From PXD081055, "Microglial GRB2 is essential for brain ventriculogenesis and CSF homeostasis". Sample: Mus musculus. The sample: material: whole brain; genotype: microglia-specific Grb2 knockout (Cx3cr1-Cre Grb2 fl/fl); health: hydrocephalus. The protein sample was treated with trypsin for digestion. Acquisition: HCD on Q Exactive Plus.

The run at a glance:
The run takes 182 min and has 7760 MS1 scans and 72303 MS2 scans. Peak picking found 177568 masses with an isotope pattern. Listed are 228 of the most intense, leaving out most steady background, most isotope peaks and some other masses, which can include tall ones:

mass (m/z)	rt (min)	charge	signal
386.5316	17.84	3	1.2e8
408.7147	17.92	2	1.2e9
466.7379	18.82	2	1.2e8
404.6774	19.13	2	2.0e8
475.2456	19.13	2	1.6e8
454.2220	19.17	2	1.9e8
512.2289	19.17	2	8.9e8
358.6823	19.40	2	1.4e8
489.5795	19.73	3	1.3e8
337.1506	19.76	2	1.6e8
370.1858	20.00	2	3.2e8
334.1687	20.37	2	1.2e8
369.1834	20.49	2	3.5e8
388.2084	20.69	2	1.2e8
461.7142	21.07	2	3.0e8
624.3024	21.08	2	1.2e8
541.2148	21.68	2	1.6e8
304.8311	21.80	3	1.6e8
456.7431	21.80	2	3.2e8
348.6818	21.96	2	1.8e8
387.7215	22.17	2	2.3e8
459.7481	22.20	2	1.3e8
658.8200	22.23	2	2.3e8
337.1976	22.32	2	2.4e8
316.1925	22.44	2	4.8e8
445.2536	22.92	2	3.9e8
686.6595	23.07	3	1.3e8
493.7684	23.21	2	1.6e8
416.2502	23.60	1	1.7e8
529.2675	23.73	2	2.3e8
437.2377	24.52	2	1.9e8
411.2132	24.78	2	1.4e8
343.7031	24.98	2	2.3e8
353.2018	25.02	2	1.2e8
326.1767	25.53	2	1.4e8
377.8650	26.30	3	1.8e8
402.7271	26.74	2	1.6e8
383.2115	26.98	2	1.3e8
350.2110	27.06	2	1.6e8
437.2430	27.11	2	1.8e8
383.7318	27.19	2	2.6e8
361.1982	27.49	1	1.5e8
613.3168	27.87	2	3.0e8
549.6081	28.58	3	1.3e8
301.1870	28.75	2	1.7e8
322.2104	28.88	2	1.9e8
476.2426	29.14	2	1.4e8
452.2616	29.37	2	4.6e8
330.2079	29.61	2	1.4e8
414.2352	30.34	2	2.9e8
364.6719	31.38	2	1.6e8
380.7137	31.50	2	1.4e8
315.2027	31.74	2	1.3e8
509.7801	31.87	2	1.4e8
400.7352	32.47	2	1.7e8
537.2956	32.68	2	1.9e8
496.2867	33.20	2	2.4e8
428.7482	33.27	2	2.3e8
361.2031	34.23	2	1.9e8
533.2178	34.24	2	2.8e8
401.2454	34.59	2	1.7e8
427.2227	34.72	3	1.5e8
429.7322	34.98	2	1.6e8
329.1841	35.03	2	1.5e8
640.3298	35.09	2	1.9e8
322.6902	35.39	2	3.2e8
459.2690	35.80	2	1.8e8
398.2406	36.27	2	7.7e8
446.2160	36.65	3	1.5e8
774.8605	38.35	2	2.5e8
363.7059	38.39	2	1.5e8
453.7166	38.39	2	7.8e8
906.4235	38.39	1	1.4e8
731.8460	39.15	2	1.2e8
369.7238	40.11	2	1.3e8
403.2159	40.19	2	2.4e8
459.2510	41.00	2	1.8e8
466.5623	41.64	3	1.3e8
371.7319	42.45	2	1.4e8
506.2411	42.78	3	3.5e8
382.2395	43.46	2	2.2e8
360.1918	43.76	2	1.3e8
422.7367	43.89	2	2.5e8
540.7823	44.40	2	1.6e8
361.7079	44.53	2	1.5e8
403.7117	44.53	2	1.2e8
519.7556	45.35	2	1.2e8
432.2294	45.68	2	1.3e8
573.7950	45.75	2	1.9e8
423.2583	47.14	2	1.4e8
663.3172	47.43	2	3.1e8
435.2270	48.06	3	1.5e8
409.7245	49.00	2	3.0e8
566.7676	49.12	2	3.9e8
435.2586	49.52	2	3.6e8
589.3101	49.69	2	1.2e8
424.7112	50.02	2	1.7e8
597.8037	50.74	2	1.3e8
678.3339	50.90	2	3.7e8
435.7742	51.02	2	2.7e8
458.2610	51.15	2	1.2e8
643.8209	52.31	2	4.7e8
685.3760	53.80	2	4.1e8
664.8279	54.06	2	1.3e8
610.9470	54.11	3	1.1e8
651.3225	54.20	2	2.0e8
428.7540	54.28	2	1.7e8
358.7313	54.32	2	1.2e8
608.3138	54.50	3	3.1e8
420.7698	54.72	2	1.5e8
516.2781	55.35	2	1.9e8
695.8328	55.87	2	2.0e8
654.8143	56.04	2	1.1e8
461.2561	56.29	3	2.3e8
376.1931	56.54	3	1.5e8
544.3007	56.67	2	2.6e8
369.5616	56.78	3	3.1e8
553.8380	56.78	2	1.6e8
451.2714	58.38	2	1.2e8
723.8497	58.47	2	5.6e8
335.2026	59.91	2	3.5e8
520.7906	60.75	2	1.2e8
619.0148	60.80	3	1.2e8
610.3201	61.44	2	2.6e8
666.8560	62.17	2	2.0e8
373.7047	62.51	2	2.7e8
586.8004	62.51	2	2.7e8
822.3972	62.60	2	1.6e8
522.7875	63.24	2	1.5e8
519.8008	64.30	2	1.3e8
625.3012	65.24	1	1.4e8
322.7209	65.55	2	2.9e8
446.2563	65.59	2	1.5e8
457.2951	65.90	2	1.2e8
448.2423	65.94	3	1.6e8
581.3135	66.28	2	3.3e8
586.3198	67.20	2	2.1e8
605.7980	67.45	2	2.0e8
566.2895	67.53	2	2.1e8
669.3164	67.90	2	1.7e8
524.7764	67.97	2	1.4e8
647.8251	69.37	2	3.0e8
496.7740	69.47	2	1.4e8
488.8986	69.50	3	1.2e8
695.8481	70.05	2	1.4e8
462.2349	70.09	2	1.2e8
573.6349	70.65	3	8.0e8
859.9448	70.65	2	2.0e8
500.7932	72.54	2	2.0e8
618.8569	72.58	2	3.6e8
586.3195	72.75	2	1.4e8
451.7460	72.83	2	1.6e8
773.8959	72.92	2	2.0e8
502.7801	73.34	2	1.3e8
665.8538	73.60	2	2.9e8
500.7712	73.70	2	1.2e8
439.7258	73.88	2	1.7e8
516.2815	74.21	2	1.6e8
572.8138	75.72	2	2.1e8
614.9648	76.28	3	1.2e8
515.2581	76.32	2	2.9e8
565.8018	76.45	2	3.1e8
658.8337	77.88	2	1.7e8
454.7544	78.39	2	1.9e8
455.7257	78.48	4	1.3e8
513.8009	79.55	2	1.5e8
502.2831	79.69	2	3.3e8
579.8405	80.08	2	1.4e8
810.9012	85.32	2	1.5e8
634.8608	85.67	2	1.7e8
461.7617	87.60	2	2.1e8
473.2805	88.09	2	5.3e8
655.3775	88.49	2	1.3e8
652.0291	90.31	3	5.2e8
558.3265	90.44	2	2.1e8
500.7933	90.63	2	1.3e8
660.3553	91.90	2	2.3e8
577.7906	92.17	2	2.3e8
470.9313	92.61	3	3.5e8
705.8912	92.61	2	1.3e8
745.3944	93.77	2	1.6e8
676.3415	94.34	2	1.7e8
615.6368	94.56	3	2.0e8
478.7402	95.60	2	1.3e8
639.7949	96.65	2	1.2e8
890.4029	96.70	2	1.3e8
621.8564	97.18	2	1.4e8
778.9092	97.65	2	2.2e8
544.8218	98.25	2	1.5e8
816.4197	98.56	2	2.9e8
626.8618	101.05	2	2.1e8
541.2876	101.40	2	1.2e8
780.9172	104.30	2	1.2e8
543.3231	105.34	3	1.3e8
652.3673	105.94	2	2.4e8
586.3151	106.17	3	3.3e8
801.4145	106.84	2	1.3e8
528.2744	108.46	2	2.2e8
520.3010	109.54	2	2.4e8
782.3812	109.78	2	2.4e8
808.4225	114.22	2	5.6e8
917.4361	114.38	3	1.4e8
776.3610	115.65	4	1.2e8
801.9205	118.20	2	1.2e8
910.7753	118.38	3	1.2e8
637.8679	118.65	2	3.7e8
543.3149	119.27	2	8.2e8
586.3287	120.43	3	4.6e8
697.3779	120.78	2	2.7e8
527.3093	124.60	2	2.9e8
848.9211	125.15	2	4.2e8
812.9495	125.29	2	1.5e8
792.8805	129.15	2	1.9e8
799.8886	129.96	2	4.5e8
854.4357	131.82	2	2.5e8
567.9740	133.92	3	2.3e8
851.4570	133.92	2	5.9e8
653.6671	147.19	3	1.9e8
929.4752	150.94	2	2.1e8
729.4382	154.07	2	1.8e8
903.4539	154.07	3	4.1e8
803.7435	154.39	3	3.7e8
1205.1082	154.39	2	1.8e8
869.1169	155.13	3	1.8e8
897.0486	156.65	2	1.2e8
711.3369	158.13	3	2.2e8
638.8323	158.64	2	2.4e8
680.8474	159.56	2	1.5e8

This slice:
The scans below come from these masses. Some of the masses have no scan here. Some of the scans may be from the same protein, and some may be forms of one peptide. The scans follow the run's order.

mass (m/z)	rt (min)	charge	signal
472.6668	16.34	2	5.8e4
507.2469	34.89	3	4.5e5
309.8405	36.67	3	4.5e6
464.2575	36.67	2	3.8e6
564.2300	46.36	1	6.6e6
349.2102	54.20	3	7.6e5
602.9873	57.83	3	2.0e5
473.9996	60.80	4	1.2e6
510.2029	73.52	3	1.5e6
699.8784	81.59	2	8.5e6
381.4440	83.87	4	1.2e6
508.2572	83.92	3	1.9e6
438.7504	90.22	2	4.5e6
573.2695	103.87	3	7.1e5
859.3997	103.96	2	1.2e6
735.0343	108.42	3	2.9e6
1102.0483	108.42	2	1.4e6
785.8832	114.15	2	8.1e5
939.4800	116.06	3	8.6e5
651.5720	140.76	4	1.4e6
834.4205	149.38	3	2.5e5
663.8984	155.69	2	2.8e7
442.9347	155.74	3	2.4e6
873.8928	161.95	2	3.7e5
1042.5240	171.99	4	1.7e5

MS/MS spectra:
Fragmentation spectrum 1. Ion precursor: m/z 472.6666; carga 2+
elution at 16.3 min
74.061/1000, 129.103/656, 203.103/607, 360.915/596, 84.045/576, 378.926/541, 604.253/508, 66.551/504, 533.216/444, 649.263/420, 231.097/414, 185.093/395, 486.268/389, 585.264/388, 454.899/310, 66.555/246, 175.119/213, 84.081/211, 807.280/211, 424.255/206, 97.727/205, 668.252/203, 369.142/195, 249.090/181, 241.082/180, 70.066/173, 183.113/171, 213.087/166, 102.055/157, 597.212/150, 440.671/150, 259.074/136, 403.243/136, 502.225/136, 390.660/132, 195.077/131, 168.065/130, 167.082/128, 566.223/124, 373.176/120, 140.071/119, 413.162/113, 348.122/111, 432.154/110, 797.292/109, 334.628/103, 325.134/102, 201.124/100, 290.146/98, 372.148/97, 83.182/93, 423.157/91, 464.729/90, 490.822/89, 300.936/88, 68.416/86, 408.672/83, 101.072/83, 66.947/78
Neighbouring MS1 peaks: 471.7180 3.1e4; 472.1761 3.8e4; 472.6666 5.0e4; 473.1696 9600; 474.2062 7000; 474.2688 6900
Proposed sequence: M(ox)EAC(cam)M(ox)DR (0.90)
Protein: Guanine nucleotide-binding protein G(I)/G(S)/G(O) subunit gamma-4 (Gng4, P50153)
Marked peaks: imm E-H2O 84.045, y5-CH4SO 604.253, y4-CH4SO 533.216, y1 175.119, y5 668.252, a2 249.090, b2-CH4SO 213.087, imm E 102.055, y4 597.212, prec-CH4SO^2+ 440.671, b2-H2O 259.074, b3 348.122, y6 797.292, y5^2+ 334.628, y2 290.146

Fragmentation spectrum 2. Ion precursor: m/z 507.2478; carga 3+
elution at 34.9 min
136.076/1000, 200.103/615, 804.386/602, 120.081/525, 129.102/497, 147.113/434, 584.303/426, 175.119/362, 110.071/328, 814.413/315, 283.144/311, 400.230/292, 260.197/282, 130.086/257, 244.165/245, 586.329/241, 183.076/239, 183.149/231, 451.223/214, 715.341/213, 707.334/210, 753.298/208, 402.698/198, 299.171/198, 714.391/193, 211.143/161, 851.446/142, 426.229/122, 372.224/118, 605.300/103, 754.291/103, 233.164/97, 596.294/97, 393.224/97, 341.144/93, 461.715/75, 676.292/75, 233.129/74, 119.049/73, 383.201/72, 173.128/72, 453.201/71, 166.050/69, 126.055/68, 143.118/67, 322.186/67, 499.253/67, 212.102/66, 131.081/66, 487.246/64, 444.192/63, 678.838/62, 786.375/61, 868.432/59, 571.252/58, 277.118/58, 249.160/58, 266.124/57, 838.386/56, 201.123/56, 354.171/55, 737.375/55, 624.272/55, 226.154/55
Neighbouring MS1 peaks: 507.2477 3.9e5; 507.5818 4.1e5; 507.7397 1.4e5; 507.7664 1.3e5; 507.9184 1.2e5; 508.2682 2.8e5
Proposed sequence: YFETQHQSVPQR (0.99)
Protein: Vezatin (Vezt, Q3ZK22)
Marked peaks: imm Y 136.076, imm F 120.081, y1 175.119, imm H 110.071, a2 283.144, y3 400.230, y5 586.329, y6 714.391, y7 851.446, y7^2+ 426.229, y10^2+ 605.300, y10-H2O^2+ 596.294, y3-NH3 383.201, y11^2+ 678.838

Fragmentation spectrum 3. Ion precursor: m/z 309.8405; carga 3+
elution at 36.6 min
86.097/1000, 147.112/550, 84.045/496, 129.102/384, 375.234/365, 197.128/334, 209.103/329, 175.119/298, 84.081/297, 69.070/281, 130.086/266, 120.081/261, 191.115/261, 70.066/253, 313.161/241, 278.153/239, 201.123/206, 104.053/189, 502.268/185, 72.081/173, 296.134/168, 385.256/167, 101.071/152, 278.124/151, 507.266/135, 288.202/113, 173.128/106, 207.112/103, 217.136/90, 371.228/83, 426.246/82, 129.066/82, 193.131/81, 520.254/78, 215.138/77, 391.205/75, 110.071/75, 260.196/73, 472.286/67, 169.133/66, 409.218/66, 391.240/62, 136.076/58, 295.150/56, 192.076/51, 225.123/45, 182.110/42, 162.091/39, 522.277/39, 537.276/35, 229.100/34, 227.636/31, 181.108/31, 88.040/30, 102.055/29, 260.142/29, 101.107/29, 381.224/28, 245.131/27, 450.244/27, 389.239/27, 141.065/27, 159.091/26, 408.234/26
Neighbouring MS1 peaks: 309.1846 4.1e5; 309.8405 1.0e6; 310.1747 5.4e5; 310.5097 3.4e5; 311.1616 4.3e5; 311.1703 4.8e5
Proposed sequence: AHSIQIMK (0.99)
Protein: Large ribosomal subunit protein eL20 (Rpl18a, P62717)
Marked peaks: imm L/I 86.097, y1 147.112, imm Q-NH3 84.045, y1-H2O 129.102, b2 209.103, imm K-NH3 84.081, y1-NH3 130.086, y2 278.153, imm M 104.053, y4-NH3 502.268, b3 296.134, imm Q 101.071, b3-H2O 278.124, b5-NH3 520.254, b7^2+ 391.205, imm H 110.071, b4 409.218, y3 391.240, b5 537.276, a2 181.108, y2-H2O 260.142, imm K 101.107, a4 381.224

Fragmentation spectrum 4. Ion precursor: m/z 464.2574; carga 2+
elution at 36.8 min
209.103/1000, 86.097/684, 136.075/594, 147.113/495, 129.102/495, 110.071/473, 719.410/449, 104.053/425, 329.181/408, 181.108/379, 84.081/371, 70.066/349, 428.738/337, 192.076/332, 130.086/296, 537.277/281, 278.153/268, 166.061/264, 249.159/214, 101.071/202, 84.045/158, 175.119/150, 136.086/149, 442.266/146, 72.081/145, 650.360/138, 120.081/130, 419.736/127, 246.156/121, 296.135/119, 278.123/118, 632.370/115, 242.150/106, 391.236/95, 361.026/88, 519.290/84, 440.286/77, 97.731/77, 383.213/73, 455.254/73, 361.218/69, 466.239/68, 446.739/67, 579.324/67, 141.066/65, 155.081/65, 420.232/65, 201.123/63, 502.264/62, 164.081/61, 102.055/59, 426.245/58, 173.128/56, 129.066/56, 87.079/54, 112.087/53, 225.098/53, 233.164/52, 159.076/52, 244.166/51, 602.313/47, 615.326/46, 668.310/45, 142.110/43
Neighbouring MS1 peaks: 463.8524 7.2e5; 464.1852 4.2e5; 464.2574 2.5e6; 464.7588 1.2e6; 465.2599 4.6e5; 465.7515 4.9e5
Same neutral mass as scan 3, at another charge and at about the same time. Shared peaks include that scan's b2, b3, b5, y1, y2 and y3.
Proposed sequence: AHSIQIMK (0.99)
Protein: Large ribosomal subunit protein eL20 (Rpl18a, P62717)
Marked peaks: b2 209.103, imm L/I 86.097, y1 147.113, y1-H2O 129.102, imm H 110.071, y6 719.410, imm M 104.053, SIQ internal 329.181, a2 181.108, imm K-NH3 84.081, y7^2+ 428.738, y1-NH3 130.086, b5 537.277, y2 278.153, imm Q 101.071, imm Q-NH3 84.045, SIQI internal 442.266, b6 650.360, y7-H2O^2+ 419.736, b3 296.135, b3-H2O 278.123, IQ internal 242.150, y3 391.236, y4 519.290, prec-H2O^2+ 455.254, HSIQ internal 466.239, SI internal 201.123, y4-NH3 502.264, SI-CO internal 173.128, HS internal 225.098

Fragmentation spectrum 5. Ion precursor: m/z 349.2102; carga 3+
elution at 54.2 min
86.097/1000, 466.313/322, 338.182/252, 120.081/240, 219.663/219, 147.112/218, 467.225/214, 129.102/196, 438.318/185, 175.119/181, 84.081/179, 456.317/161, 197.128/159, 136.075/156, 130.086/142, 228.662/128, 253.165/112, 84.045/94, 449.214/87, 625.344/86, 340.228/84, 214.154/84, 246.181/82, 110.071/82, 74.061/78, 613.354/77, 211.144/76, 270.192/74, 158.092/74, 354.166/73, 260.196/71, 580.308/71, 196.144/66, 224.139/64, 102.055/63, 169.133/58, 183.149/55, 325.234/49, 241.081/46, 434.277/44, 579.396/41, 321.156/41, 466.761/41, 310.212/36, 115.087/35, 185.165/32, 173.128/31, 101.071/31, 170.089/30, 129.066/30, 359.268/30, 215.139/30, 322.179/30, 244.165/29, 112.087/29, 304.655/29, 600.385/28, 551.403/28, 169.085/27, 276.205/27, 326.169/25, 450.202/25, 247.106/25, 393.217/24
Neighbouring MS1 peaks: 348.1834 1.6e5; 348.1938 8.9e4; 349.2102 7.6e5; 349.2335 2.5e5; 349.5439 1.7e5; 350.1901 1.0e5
Proposed sequence: IRPVLEYR (0.99)
Protein: Cap-specific mRNA (nucleoside-2'-O-)-methyltransferase 1 (Cmtr1, Q9DBC3)
Marked peaks: imm L/I 86.097, b4 466.313, y2 338.182, y3 467.225, a4 438.318, y1 175.119, PV internal 197.128, imm Y 136.075, b2-NH3 253.165, imm E-H2O 84.045, y3-H2O 449.214, b2 270.192, y1-NH3 158.092, y4 580.308, imm E 102.055, PV-CO internal 169.133, b5 579.396, y2-NH3 321.156, PVL internal 310.212, imm R-NH3 112.087, a5 551.403, y3-NH3 450.202

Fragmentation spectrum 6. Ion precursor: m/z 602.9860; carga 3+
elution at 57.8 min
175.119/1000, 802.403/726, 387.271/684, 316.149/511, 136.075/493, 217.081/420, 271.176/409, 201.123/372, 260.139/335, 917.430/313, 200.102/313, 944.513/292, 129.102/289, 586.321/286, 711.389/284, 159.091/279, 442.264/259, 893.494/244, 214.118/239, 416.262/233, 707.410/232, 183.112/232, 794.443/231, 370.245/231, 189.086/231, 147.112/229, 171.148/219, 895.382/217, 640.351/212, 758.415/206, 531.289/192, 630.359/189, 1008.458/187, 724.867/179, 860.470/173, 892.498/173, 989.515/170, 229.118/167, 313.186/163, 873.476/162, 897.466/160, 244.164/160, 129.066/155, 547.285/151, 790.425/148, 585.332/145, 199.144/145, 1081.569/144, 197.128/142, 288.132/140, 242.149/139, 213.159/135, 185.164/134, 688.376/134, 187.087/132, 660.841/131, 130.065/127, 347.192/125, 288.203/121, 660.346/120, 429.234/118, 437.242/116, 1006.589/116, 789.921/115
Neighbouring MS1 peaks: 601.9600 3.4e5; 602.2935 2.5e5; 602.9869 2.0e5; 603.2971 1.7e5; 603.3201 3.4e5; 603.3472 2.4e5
Proposed sequence: EVLQQQHSVQVDQLR (0.99)
Protein: NF-kappa-B essential modulator (Ikbkg, O88522)
Marked peaks: y1 175.119, y2-NH3 271.176, a2 201.123, y8 944.513, y3 416.262, y6 758.415, y4 531.289, y5 630.359, y12-NH3^2+ 724.867, b2 229.118, y13^2+ M+1 790.425, y9 1081.569, y11-NH3^2+ 660.841, y2 288.203, y11-H2O^2+ 660.346, y13^2+ 789.921

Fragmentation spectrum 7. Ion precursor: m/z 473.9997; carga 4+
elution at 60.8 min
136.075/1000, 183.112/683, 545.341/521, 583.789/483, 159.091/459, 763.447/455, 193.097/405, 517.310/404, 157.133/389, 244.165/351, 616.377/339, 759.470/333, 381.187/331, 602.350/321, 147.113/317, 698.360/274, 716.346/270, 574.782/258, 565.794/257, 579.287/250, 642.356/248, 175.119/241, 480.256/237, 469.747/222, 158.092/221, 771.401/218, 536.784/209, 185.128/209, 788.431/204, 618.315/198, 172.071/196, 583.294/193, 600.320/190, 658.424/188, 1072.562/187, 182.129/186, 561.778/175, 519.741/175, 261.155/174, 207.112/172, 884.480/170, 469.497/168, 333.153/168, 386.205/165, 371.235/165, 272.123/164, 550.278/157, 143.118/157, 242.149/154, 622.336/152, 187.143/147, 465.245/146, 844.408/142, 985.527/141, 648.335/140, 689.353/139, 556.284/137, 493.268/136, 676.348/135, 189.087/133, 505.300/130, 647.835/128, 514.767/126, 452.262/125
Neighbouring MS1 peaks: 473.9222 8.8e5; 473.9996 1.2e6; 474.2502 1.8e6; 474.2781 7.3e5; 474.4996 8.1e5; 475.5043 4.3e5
Proposed sequence: QVGNVTKPTVIISQEGGK + a calcium ion in place of two protons (+37.947 Da) (site open) (0.40); else none of these (0.60)
Protein: Fatty acid-binding protein, brain (Fabp7, P51880), if the peptide is right
Marked peaks: y11^2+ 583.789, b4-H2O 381.187, y1 147.113, y13^2+ 698.360, y11-H2O^2+ 574.782, b5-H2O 480.256, prec-H2O^4+ M+1 469.747, y3 261.155, prec-H2O^4+ 469.497, y12^2+ M+1 648.335, y13-H2O^2+ 689.353, y12^2+ 647.835

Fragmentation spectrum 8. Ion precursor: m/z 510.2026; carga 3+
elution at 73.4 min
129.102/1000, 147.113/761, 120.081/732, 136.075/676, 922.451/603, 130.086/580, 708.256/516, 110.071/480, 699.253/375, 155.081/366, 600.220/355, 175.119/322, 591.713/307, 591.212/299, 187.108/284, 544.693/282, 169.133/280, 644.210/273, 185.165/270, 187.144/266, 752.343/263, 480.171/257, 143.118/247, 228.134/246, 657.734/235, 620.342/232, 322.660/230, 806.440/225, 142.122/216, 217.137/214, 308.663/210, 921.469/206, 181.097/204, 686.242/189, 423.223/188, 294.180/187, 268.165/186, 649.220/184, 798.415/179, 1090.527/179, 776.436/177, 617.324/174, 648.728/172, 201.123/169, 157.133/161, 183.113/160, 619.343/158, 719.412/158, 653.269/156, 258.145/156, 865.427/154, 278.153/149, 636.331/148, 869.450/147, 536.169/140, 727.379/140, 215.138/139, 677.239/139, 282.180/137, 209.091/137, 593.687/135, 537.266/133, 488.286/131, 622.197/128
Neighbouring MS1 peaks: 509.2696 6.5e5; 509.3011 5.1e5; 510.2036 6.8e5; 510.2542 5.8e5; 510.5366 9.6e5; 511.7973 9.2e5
Proposed sequence: LTDSQNFDEYMK plus a calcium ion in place of two protons (+37.947 Da), site not determined (0.40); else none of these (0.60)
Protein: Fatty acid-binding protein, brain (Fabp7, P51880), if the peptide is right
Marked peaks: y1-H2O 129.102, y1 147.113, imm F 120.081, imm Y 136.075, y1-NH3 130.086, y11^2+ 708.256, y11-H2O^2+ 699.253, y9^2+ 600.220, y9-H2O^2+ M+1 591.713, y9-H2O^2+ 591.212, a2 187.144, y10^2+ 657.734, y10-NH3^2+ 649.220, y10-H2O^2+ 648.728, y2 278.153, b2 215.138

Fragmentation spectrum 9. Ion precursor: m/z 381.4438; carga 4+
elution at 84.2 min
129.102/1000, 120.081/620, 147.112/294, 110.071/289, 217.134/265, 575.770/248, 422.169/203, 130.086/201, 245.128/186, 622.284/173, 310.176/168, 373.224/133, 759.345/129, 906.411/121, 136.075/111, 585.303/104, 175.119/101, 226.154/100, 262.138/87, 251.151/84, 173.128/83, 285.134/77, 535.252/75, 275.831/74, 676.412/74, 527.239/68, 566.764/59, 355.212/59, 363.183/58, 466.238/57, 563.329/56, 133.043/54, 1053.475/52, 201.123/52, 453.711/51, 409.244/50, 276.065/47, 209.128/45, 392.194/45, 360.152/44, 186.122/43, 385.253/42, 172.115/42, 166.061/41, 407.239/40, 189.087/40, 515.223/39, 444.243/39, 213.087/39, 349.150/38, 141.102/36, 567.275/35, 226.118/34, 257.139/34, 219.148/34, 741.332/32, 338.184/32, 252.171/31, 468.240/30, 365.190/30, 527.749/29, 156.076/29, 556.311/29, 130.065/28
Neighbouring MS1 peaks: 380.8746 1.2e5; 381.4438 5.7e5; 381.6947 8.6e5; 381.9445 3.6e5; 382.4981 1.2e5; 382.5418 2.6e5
Proposed sequence: MIKPFFHSLC(cam)DK (0.99)
Protein: Thioredoxin (Txn, P10639)
Marked peaks: y1-H2O 129.102, imm F 120.081, y1 147.112, imm H 110.071, a2 217.134, y9^2+ 575.770, y3 422.169, y1-NH3 130.086, b2 245.128, y5 622.284, b3 373.224, y6 759.345, y7 906.411, KP internal 226.154, y2 262.138, SL-CO internal 173.128, FH internal 285.134, y4 535.252, y8^2+ 527.239, y9-H2O^2+ 566.764, b3-H2O 355.212, imm C(cam) 133.043, y8 1053.475, SL internal 201.123, y7^2+ 453.711, C(cam)D internal 276.065, PFF internal 392.194, FH-CO internal 257.139, y6-H2O 741.332, HSL internal 338.184

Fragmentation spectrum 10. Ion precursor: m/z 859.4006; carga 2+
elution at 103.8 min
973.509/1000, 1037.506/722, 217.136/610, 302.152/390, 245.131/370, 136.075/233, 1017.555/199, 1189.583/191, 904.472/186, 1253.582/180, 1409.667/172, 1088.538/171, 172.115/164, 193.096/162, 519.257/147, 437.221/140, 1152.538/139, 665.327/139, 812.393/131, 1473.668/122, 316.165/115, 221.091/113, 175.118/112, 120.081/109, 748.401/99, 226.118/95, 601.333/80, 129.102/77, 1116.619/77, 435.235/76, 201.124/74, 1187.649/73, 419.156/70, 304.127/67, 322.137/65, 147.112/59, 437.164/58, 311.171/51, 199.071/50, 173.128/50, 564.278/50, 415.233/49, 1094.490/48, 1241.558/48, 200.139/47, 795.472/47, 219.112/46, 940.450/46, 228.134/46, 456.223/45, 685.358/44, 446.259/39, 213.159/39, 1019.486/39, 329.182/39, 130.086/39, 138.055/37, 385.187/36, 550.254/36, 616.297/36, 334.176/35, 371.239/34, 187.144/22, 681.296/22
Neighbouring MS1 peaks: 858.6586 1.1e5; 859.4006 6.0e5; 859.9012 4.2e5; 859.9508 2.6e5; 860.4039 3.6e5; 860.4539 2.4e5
Proposed sequence: MLGYTDPQFTELM(ox)R (0.99)
Protein: Citrate synthase, mitochondrial (Cs, Q9CZU6)
Marked peaks: y8-CH4SO 973.509, y8 1037.506, a2 217.136, b3 302.152, b2 245.131, imm Y 136.075, y10-CH4SO 1189.583, y10 1253.582, y12-CH4SO 1409.667, y9-CH4SO 1088.538, GY-CO internal 193.096, y8^2+ 519.257, y9 1152.538, y5 665.327, y6 812.393, y12 1473.668, GY internal 221.091, y1 175.118, imm F 120.081, y6-CH4SO 748.401, PQ internal 226.118, y5-CH4SO 601.333, y3 435.235, GYT-H2O internal 304.127, GYT internal 322.137, GYTD internal 437.164, y4 564.278, y7 940.450, y8-H2O 1019.486, LGY internal 334.176, y3-CH4SO 371.239, b6 681.296

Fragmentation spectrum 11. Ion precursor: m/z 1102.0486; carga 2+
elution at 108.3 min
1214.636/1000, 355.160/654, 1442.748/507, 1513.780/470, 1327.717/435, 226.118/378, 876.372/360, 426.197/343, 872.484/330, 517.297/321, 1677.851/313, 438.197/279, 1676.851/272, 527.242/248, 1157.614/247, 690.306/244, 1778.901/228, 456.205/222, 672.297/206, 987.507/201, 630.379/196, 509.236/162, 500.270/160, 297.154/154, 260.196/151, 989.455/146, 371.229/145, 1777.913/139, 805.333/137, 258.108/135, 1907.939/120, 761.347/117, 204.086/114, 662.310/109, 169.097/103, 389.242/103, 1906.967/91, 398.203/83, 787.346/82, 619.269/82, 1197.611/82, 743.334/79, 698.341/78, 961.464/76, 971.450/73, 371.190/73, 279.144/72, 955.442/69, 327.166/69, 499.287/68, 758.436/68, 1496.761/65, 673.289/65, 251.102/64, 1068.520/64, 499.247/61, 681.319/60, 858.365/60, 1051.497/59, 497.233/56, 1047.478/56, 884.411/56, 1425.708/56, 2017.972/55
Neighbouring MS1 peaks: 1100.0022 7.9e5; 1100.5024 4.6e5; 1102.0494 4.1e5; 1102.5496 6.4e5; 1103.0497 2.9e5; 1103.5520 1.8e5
Proposed sequence: APQETYADIGGLDNQIQEIK (0.99)
Protein: 26S proteasome regulatory subunit 4 (Psmc1, P62192)
Marked peaks: y11 1214.636, PQE internal 355.160, y13 1442.748, y14 1513.780, y12 1327.717, PQ internal 226.118, b8 876.372, b4 426.197, y7 872.484, y4 517.297, y15 M+1 1677.851, y15 1676.851, b5 527.242, y10 1157.614, b6 690.306, PQET internal 456.205, b6-H2O 672.297, y8 987.507, y5 630.379, b5-H2O 509.236, y4-NH3 500.270, b3 297.154, y2 260.196, b9 989.455, y3-H2O 371.229, QE internal 258.108, b7 761.347, a6 662.310, b2 169.097, y3 389.242, a4 398.203, PQETY internal 619.269, y11-NH3 1197.611, b7-H2O 743.334, a9 961.464, b9-H2O 971.450, IQE internal 371.190, b3-H2O 279.144, y4-H2O 499.287, y6 758.436, y14-NH3 1496.761, b6-NH3 673.289, a5 499.247, b8-H2O 858.365, y13-NH3 1425.708, y18-NH3 2017.972

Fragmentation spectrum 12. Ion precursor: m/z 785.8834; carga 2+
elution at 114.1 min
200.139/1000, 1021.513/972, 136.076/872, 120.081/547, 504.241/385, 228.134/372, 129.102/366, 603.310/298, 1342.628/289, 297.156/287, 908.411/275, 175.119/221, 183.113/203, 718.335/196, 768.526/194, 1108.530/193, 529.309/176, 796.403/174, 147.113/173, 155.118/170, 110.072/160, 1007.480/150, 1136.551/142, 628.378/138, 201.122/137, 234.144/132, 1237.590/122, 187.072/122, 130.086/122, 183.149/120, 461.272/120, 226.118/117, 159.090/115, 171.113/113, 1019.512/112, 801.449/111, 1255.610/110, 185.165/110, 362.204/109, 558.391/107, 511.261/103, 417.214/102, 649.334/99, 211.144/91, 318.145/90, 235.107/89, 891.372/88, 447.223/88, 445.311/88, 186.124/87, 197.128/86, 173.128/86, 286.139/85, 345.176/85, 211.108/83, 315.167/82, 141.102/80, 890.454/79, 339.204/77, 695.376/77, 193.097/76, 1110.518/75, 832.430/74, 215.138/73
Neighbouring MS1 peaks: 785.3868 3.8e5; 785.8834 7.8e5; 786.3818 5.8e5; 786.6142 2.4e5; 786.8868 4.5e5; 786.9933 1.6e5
Proposed sequence: LGYTDPQFTELMR (0.99)
Protein: Citrate synthase, mitochondrial (Cs, Q9CZU6)
Marked peaks: y8 1021.513, imm Y 136.076, imm F 120.081, y1 175.119, y6 796.403, y9 1136.551, y10 1237.590, b2 171.113, y8^2+ 511.261, b4-H2O 417.214, y5 649.334

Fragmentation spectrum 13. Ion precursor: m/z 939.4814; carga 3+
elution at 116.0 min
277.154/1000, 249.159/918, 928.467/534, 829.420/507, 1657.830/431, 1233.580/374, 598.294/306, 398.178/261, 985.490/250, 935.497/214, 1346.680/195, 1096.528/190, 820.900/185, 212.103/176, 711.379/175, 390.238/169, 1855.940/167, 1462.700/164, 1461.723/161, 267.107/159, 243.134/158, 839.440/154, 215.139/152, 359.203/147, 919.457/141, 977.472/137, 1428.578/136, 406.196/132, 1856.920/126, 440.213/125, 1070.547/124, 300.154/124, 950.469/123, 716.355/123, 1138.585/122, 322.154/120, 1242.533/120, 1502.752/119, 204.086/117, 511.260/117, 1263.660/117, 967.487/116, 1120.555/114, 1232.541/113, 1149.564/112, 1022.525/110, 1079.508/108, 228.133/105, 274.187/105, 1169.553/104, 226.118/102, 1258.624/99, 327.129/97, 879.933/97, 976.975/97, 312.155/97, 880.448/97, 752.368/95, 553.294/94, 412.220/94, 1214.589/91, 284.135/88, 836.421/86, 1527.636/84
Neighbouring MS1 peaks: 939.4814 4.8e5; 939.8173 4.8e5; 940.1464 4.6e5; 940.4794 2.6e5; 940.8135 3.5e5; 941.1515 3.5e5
Proposed sequence: LYLEGTGINPTPVDLHEQQLSLNQH (0.99)
Protein: NAD kinase 2, mitochondrial (Nadk2, Q8C5H8)
Marked peaks: b2 277.154, a2 249.159, y16^2+ 928.467, y14^2+ 829.420, y14 1657.830, y10 1233.580, y5 598.294, y3 398.178, y17^2+ 985.490, y11 1346.680, y9 1096.528, y14-NH3^2+ 820.900, NP internal 212.103, y6 711.379, b3 390.238, y16 1855.940, y12 1461.723, y2-NH3 267.107, LE internal 243.134, y7 839.440, LE-CO internal 215.139, y16-H2O^2+ 919.457, y17-NH3^2+ M+1 977.472, YLE internal 406.196, y19^2+ 1070.547, LEG internal 300.154, y8-NH3 950.469, b7-H2O 716.355, y4 511.260, y8 967.487, y21^2+ 1149.564, y9-NH3 1079.508, IN internal 228.133, b23-NH3^2+ 1258.624, y15^2+ 879.933, y17-NH3^2+ 976.975, PVD internal 312.155, y2 284.135

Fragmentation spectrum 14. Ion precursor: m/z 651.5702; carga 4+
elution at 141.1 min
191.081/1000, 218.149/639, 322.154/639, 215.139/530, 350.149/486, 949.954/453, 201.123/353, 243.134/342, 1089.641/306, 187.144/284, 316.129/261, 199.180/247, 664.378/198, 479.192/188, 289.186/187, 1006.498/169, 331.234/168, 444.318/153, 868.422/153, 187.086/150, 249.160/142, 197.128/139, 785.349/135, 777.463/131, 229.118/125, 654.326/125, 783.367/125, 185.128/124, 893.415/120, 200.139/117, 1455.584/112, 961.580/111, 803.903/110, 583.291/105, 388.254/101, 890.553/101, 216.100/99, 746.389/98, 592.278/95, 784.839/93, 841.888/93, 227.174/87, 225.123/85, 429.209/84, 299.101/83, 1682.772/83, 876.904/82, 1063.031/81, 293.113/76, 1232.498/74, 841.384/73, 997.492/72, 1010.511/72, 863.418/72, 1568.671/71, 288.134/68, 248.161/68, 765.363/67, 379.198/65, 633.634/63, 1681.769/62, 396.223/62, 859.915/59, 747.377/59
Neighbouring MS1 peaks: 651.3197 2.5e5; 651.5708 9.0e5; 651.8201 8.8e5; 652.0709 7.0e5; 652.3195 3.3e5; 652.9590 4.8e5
Proposed sequence: YWELIYEDCM(ox)DLIAKLPCVAAK (0.90)
Protein: Citrate synthase, mitochondrial (Cs, Q9CZU6)
Marked peaks: y2 218.149, a2 322.154, b2 350.149, y17^2+ 949.954, y2-NH3 201.123, b3 479.192, y3 289.186, y18^2+ 1006.498, b6 868.422, y2-H2O 200.139, y15^2+ 803.903, y4 388.254, y14^2+ 746.389, b4 592.278, WEL internal 429.209, y19^2+ 1063.031, y18-H2O^2+ 997.492, y17^3+ 633.634, y16-NH3^2+ 859.915

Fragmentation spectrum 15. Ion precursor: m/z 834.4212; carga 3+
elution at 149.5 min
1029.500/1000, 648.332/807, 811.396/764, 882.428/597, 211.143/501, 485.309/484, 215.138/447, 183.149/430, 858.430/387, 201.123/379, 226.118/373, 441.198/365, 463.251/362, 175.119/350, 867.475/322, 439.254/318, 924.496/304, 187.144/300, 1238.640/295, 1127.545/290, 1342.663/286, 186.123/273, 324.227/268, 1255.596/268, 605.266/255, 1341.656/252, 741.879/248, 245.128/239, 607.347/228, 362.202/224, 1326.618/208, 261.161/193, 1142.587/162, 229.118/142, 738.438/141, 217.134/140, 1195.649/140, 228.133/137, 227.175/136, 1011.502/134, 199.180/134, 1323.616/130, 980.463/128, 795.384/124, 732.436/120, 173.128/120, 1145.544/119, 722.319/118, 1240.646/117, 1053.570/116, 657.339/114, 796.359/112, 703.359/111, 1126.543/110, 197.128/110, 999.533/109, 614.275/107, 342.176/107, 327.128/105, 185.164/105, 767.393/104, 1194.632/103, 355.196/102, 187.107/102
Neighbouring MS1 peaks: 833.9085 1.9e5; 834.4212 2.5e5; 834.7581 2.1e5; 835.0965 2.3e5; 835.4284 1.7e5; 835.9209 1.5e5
Proposed sequence: PIIDSVLEGYNGTIFAYGQTGTGK (0.99)
Protein: Kinesin-like protein KIF3A (Kif3a, P28741)
Marked peaks: y10 1029.500, y7 648.332, y8 811.396, y9 882.428, b2 211.143, TI internal 215.138, a2 183.149, ID-CO internal 201.123, y5 463.251, b8 867.475, b4 439.254, b9 924.496, TI-CO internal 187.144, b13-NH3 1342.663, y2-H2O 186.123, b3 324.227, b13-H2O 1341.656, b6-H2O 607.347, y4 362.202, IF internal 261.161, y11 1142.587, ID internal 229.118, b7 738.438, II internal 227.175, y10-H2O 1011.502, II-CO internal 199.180, TI-H2O internal 197.128, y2-NH3 187.107

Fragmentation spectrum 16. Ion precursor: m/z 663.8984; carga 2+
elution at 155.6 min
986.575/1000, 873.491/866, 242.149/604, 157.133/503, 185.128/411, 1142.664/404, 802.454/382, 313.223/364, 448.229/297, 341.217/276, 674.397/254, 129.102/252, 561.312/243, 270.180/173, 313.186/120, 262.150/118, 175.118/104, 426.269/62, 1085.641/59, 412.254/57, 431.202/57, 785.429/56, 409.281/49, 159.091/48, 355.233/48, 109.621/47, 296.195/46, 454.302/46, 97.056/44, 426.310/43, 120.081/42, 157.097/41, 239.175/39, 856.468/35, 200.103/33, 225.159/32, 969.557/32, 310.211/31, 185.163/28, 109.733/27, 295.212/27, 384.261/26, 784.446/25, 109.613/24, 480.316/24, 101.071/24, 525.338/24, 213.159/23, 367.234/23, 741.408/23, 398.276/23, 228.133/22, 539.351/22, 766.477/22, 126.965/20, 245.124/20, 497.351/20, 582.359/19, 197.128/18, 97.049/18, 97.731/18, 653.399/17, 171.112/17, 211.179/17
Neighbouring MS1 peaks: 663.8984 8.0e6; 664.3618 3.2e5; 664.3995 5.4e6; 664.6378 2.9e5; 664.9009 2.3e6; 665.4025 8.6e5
Proposed sequence: ALGVLAQLIWSR (0.99)
Protein: Citrate synthase, mitochondrial (Cs, Q9CZU6)
Marked peaks: y8 986.575, y7 873.491, b3 242.149, a2 157.133, b2 185.128, y10 1142.664, y6 802.454, a4 313.223, y3 448.229, b4 341.217, y5 674.397, GV-CO internal 129.102, y4 561.312, LGV internal 270.180, LAQ internal 313.186, y2 262.150, y1 175.118, LAQL internal 426.269, y9 1085.641, VLAQ internal 412.254, y3-NH3 431.202, y6-NH3 785.429, imm W 159.091, QLI internal 355.233, b5 454.302, GV internal 157.097, y7-NH3 856.468, AQ internal 200.103, y8-NH3 969.557, VL-CO internal 185.163, y6-H2O 784.446, imm Q 101.071, b6 525.338, VL internal 213.159, b8 766.477, y2-NH3 245.124, b7 653.399, LG internal 171.112

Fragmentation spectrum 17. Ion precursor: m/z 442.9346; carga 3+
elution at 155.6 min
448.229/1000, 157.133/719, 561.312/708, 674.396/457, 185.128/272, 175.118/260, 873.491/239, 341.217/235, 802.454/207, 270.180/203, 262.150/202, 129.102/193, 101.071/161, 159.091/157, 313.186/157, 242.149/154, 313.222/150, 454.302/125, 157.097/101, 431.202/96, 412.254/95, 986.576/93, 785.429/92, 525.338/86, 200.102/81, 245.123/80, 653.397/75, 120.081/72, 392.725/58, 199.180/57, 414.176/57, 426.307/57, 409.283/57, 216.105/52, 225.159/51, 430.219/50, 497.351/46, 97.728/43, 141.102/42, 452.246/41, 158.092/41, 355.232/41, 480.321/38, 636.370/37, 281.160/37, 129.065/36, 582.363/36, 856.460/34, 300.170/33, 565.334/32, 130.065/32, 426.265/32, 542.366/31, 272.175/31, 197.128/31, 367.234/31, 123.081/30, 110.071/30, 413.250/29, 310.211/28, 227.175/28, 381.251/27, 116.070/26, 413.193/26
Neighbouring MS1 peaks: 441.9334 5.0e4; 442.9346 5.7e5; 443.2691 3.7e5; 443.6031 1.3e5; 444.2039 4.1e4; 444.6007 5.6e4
The same neutral mass as scan 16, in a different charge state and at about the same time. The peaks in common include scan 16's y1, y2, y3, y4, y5, y6, y7 and y8.
Proposed sequence: ALGVLAQLIWSR (0.99)
Protein: Citrate synthase, mitochondrial (Cs, Q9CZU6)
Marked peaks: y3 448.229, a2 157.133, y4 561.312, y5 674.396, b2 185.128, y1 175.118, y7 873.491, b4 341.217, y6 802.454, LGV internal 270.180, y2 262.150, GV-CO internal 129.102, imm Q 101.071, imm W 159.091, LAQ internal 313.186, b3 242.149, a4 313.222, b5 454.302, GV internal 157.097, y3-NH3 431.202, VLAQ internal 412.254, y8 986.576, y6-NH3 785.429, b6 525.338, AQ internal 200.102, y2-NH3 245.123, b7 653.397, y6-H2O^2+ 392.725, LI-CO internal 199.180, a5 426.307, y3-NH3^2+ 216.105, y3-H2O 430.219, y1-NH3 158.092, QLI internal 355.232, b7-NH3 636.370, y4^2+ 281.160, y7-NH3 856.460, IW internal 300.170, IW-CO internal 272.175, LI internal 227.175

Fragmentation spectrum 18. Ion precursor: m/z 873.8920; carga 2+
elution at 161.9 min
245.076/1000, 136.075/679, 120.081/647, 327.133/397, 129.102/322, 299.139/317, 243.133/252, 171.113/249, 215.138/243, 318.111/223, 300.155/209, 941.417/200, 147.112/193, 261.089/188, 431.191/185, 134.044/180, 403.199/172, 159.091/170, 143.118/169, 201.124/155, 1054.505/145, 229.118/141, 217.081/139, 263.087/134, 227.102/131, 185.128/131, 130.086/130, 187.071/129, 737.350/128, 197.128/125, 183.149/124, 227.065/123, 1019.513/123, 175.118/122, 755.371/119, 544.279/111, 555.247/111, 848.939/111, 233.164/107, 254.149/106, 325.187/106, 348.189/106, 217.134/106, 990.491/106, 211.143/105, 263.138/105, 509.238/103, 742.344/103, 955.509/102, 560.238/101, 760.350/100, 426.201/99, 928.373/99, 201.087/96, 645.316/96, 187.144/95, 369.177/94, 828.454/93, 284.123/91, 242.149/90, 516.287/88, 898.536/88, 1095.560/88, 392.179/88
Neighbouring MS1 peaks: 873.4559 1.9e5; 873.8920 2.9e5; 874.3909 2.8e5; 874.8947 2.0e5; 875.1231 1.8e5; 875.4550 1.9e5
Proposed sequence: YYVESIADLMEGLED (0.99)
Protein: Chronophin (Pdxp, P60487)
Marked peaks: y2-H2O 245.076, imm Y 136.075, b2 327.133, a2 299.139, MEG internal 318.111, IAD internal 300.155, b8 941.417, y1 134.044, b9 1054.505, y2 263.087, b6-H2O 737.350, b4 555.247, b3 426.201, YVE internal 392.179

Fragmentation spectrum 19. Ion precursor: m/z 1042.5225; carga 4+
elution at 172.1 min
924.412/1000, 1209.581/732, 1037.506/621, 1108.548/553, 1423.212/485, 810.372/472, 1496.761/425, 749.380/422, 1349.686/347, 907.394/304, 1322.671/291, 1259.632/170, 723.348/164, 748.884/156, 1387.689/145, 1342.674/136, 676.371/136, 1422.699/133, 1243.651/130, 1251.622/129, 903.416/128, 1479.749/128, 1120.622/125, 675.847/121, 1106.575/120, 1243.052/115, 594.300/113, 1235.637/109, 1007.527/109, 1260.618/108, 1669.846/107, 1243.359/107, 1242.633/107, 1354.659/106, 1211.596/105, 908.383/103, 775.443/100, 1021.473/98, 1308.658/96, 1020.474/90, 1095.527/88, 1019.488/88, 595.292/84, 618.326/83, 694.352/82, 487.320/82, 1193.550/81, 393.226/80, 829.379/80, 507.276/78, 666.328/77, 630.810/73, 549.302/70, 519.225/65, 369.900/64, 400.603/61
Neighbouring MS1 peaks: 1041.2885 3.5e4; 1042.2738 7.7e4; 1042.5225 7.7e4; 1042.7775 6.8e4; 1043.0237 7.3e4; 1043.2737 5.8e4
Proposed sequence: AALPSHVVTMLDNFPTN(deam)LHPMSQLSAAITALNSESNFAR (0.60); else AALPSHVVTMLDNFPTNLHPMSQ(deam)LSAAITALNSESNFAR (0.15); else none of these (0.25)
Protein: Citrate synthase, mitochondrial (Cs, Q9CZU6), if the peptide is right
Marked peaks for the first candidate: y8 924.412, y11 1209.581, y9 1037.506, y10 1108.548, b27^2+ 1423.212, y7 810.372, b14 1496.761, b13 1349.686, y8-NH3 907.394, y12 1322.671, y6 723.348, b14^2+ 748.884, b26^2+ 1387.689, b7 676.371, b28^2+ 1479.749, b11 1120.622, y5 594.300, b12 1235.637, b10 1007.527, b8 775.443, y9-NH3 M+1 1021.473, b24^2+ 1308.658, y9-NH3 1020.474, y9-H2O 1019.488, b12^2+ 618.326, y3 393.226, y4 507.276

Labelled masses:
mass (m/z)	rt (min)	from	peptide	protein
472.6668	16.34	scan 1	M(ox)EAC(cam)M(ox)DR	Gng4
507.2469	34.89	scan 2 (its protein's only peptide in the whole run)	YFETQHQSVPQR	Vezt (rests on one peptide)
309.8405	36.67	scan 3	AHSIQIMK	Rpl18a
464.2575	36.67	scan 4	AHSIQIMK	Rpl18a
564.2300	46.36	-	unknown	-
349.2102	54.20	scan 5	IRPVLEYR	Cmtr1
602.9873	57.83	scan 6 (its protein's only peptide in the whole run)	EVLQQQHSVQVDQLR	Ikbkg (rests on one peptide)
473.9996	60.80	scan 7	QVGNVTKPTVIISQEGGK and a calcium ion in place of two protons (+37.947 Da), position not fixed by the fragments (only a guess)	Fabp7, if the peptide is right
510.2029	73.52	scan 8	LTDSQNFDEYMK plus a calcium ion in place of two protons (+37.947 Da), site not determined (only a guess)	Fabp7, if the peptide is right
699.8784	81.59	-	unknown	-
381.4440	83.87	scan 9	MIKPFFHSLC(cam)DK	Txn
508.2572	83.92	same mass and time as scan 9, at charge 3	MIKPFFHSLC(cam)DK	Txn
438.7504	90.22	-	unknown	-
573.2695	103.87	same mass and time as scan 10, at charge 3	MLGYTDPQFTELM(ox)R	Cs
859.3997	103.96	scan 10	MLGYTDPQFTELM(ox)R	Cs
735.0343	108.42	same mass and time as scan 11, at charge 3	APQETYADIGGLDNQIQEIK	Psmc1
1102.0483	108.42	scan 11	APQETYADIGGLDNQIQEIK	Psmc1
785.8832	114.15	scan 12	LGYTDPQFTELMR	Cs
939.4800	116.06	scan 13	LYLEGTGINPTPVDLHEQQLSLNQH	Nadk2
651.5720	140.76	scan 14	YWELIYEDCM(ox)DLIAKLPCVAAK	Cs
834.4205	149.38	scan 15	PIIDSVLEGYNGTIFAYGQTGTGK	Kif3a
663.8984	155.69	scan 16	ALGVLAQLIWSR	Cs
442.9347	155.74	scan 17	ALGVLAQLIWSR	Cs
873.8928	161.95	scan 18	YYVESIADLMEGLED	Pdxp
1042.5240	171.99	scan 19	AALPSHVVTMLDNFPTN(deam)LHPMSQLSAAITALNSESNFAR (uncertain)	Cs, if the peptide is right

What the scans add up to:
- Scans 10, 12, 14, 16 and 17: 4 peptides of Citrate synthase, mitochondrial (Cs, Q9CZU6). These scans cover residues 194-215, 243-256 and 429-440 of its 464 residues. Scan 19 may belong here too.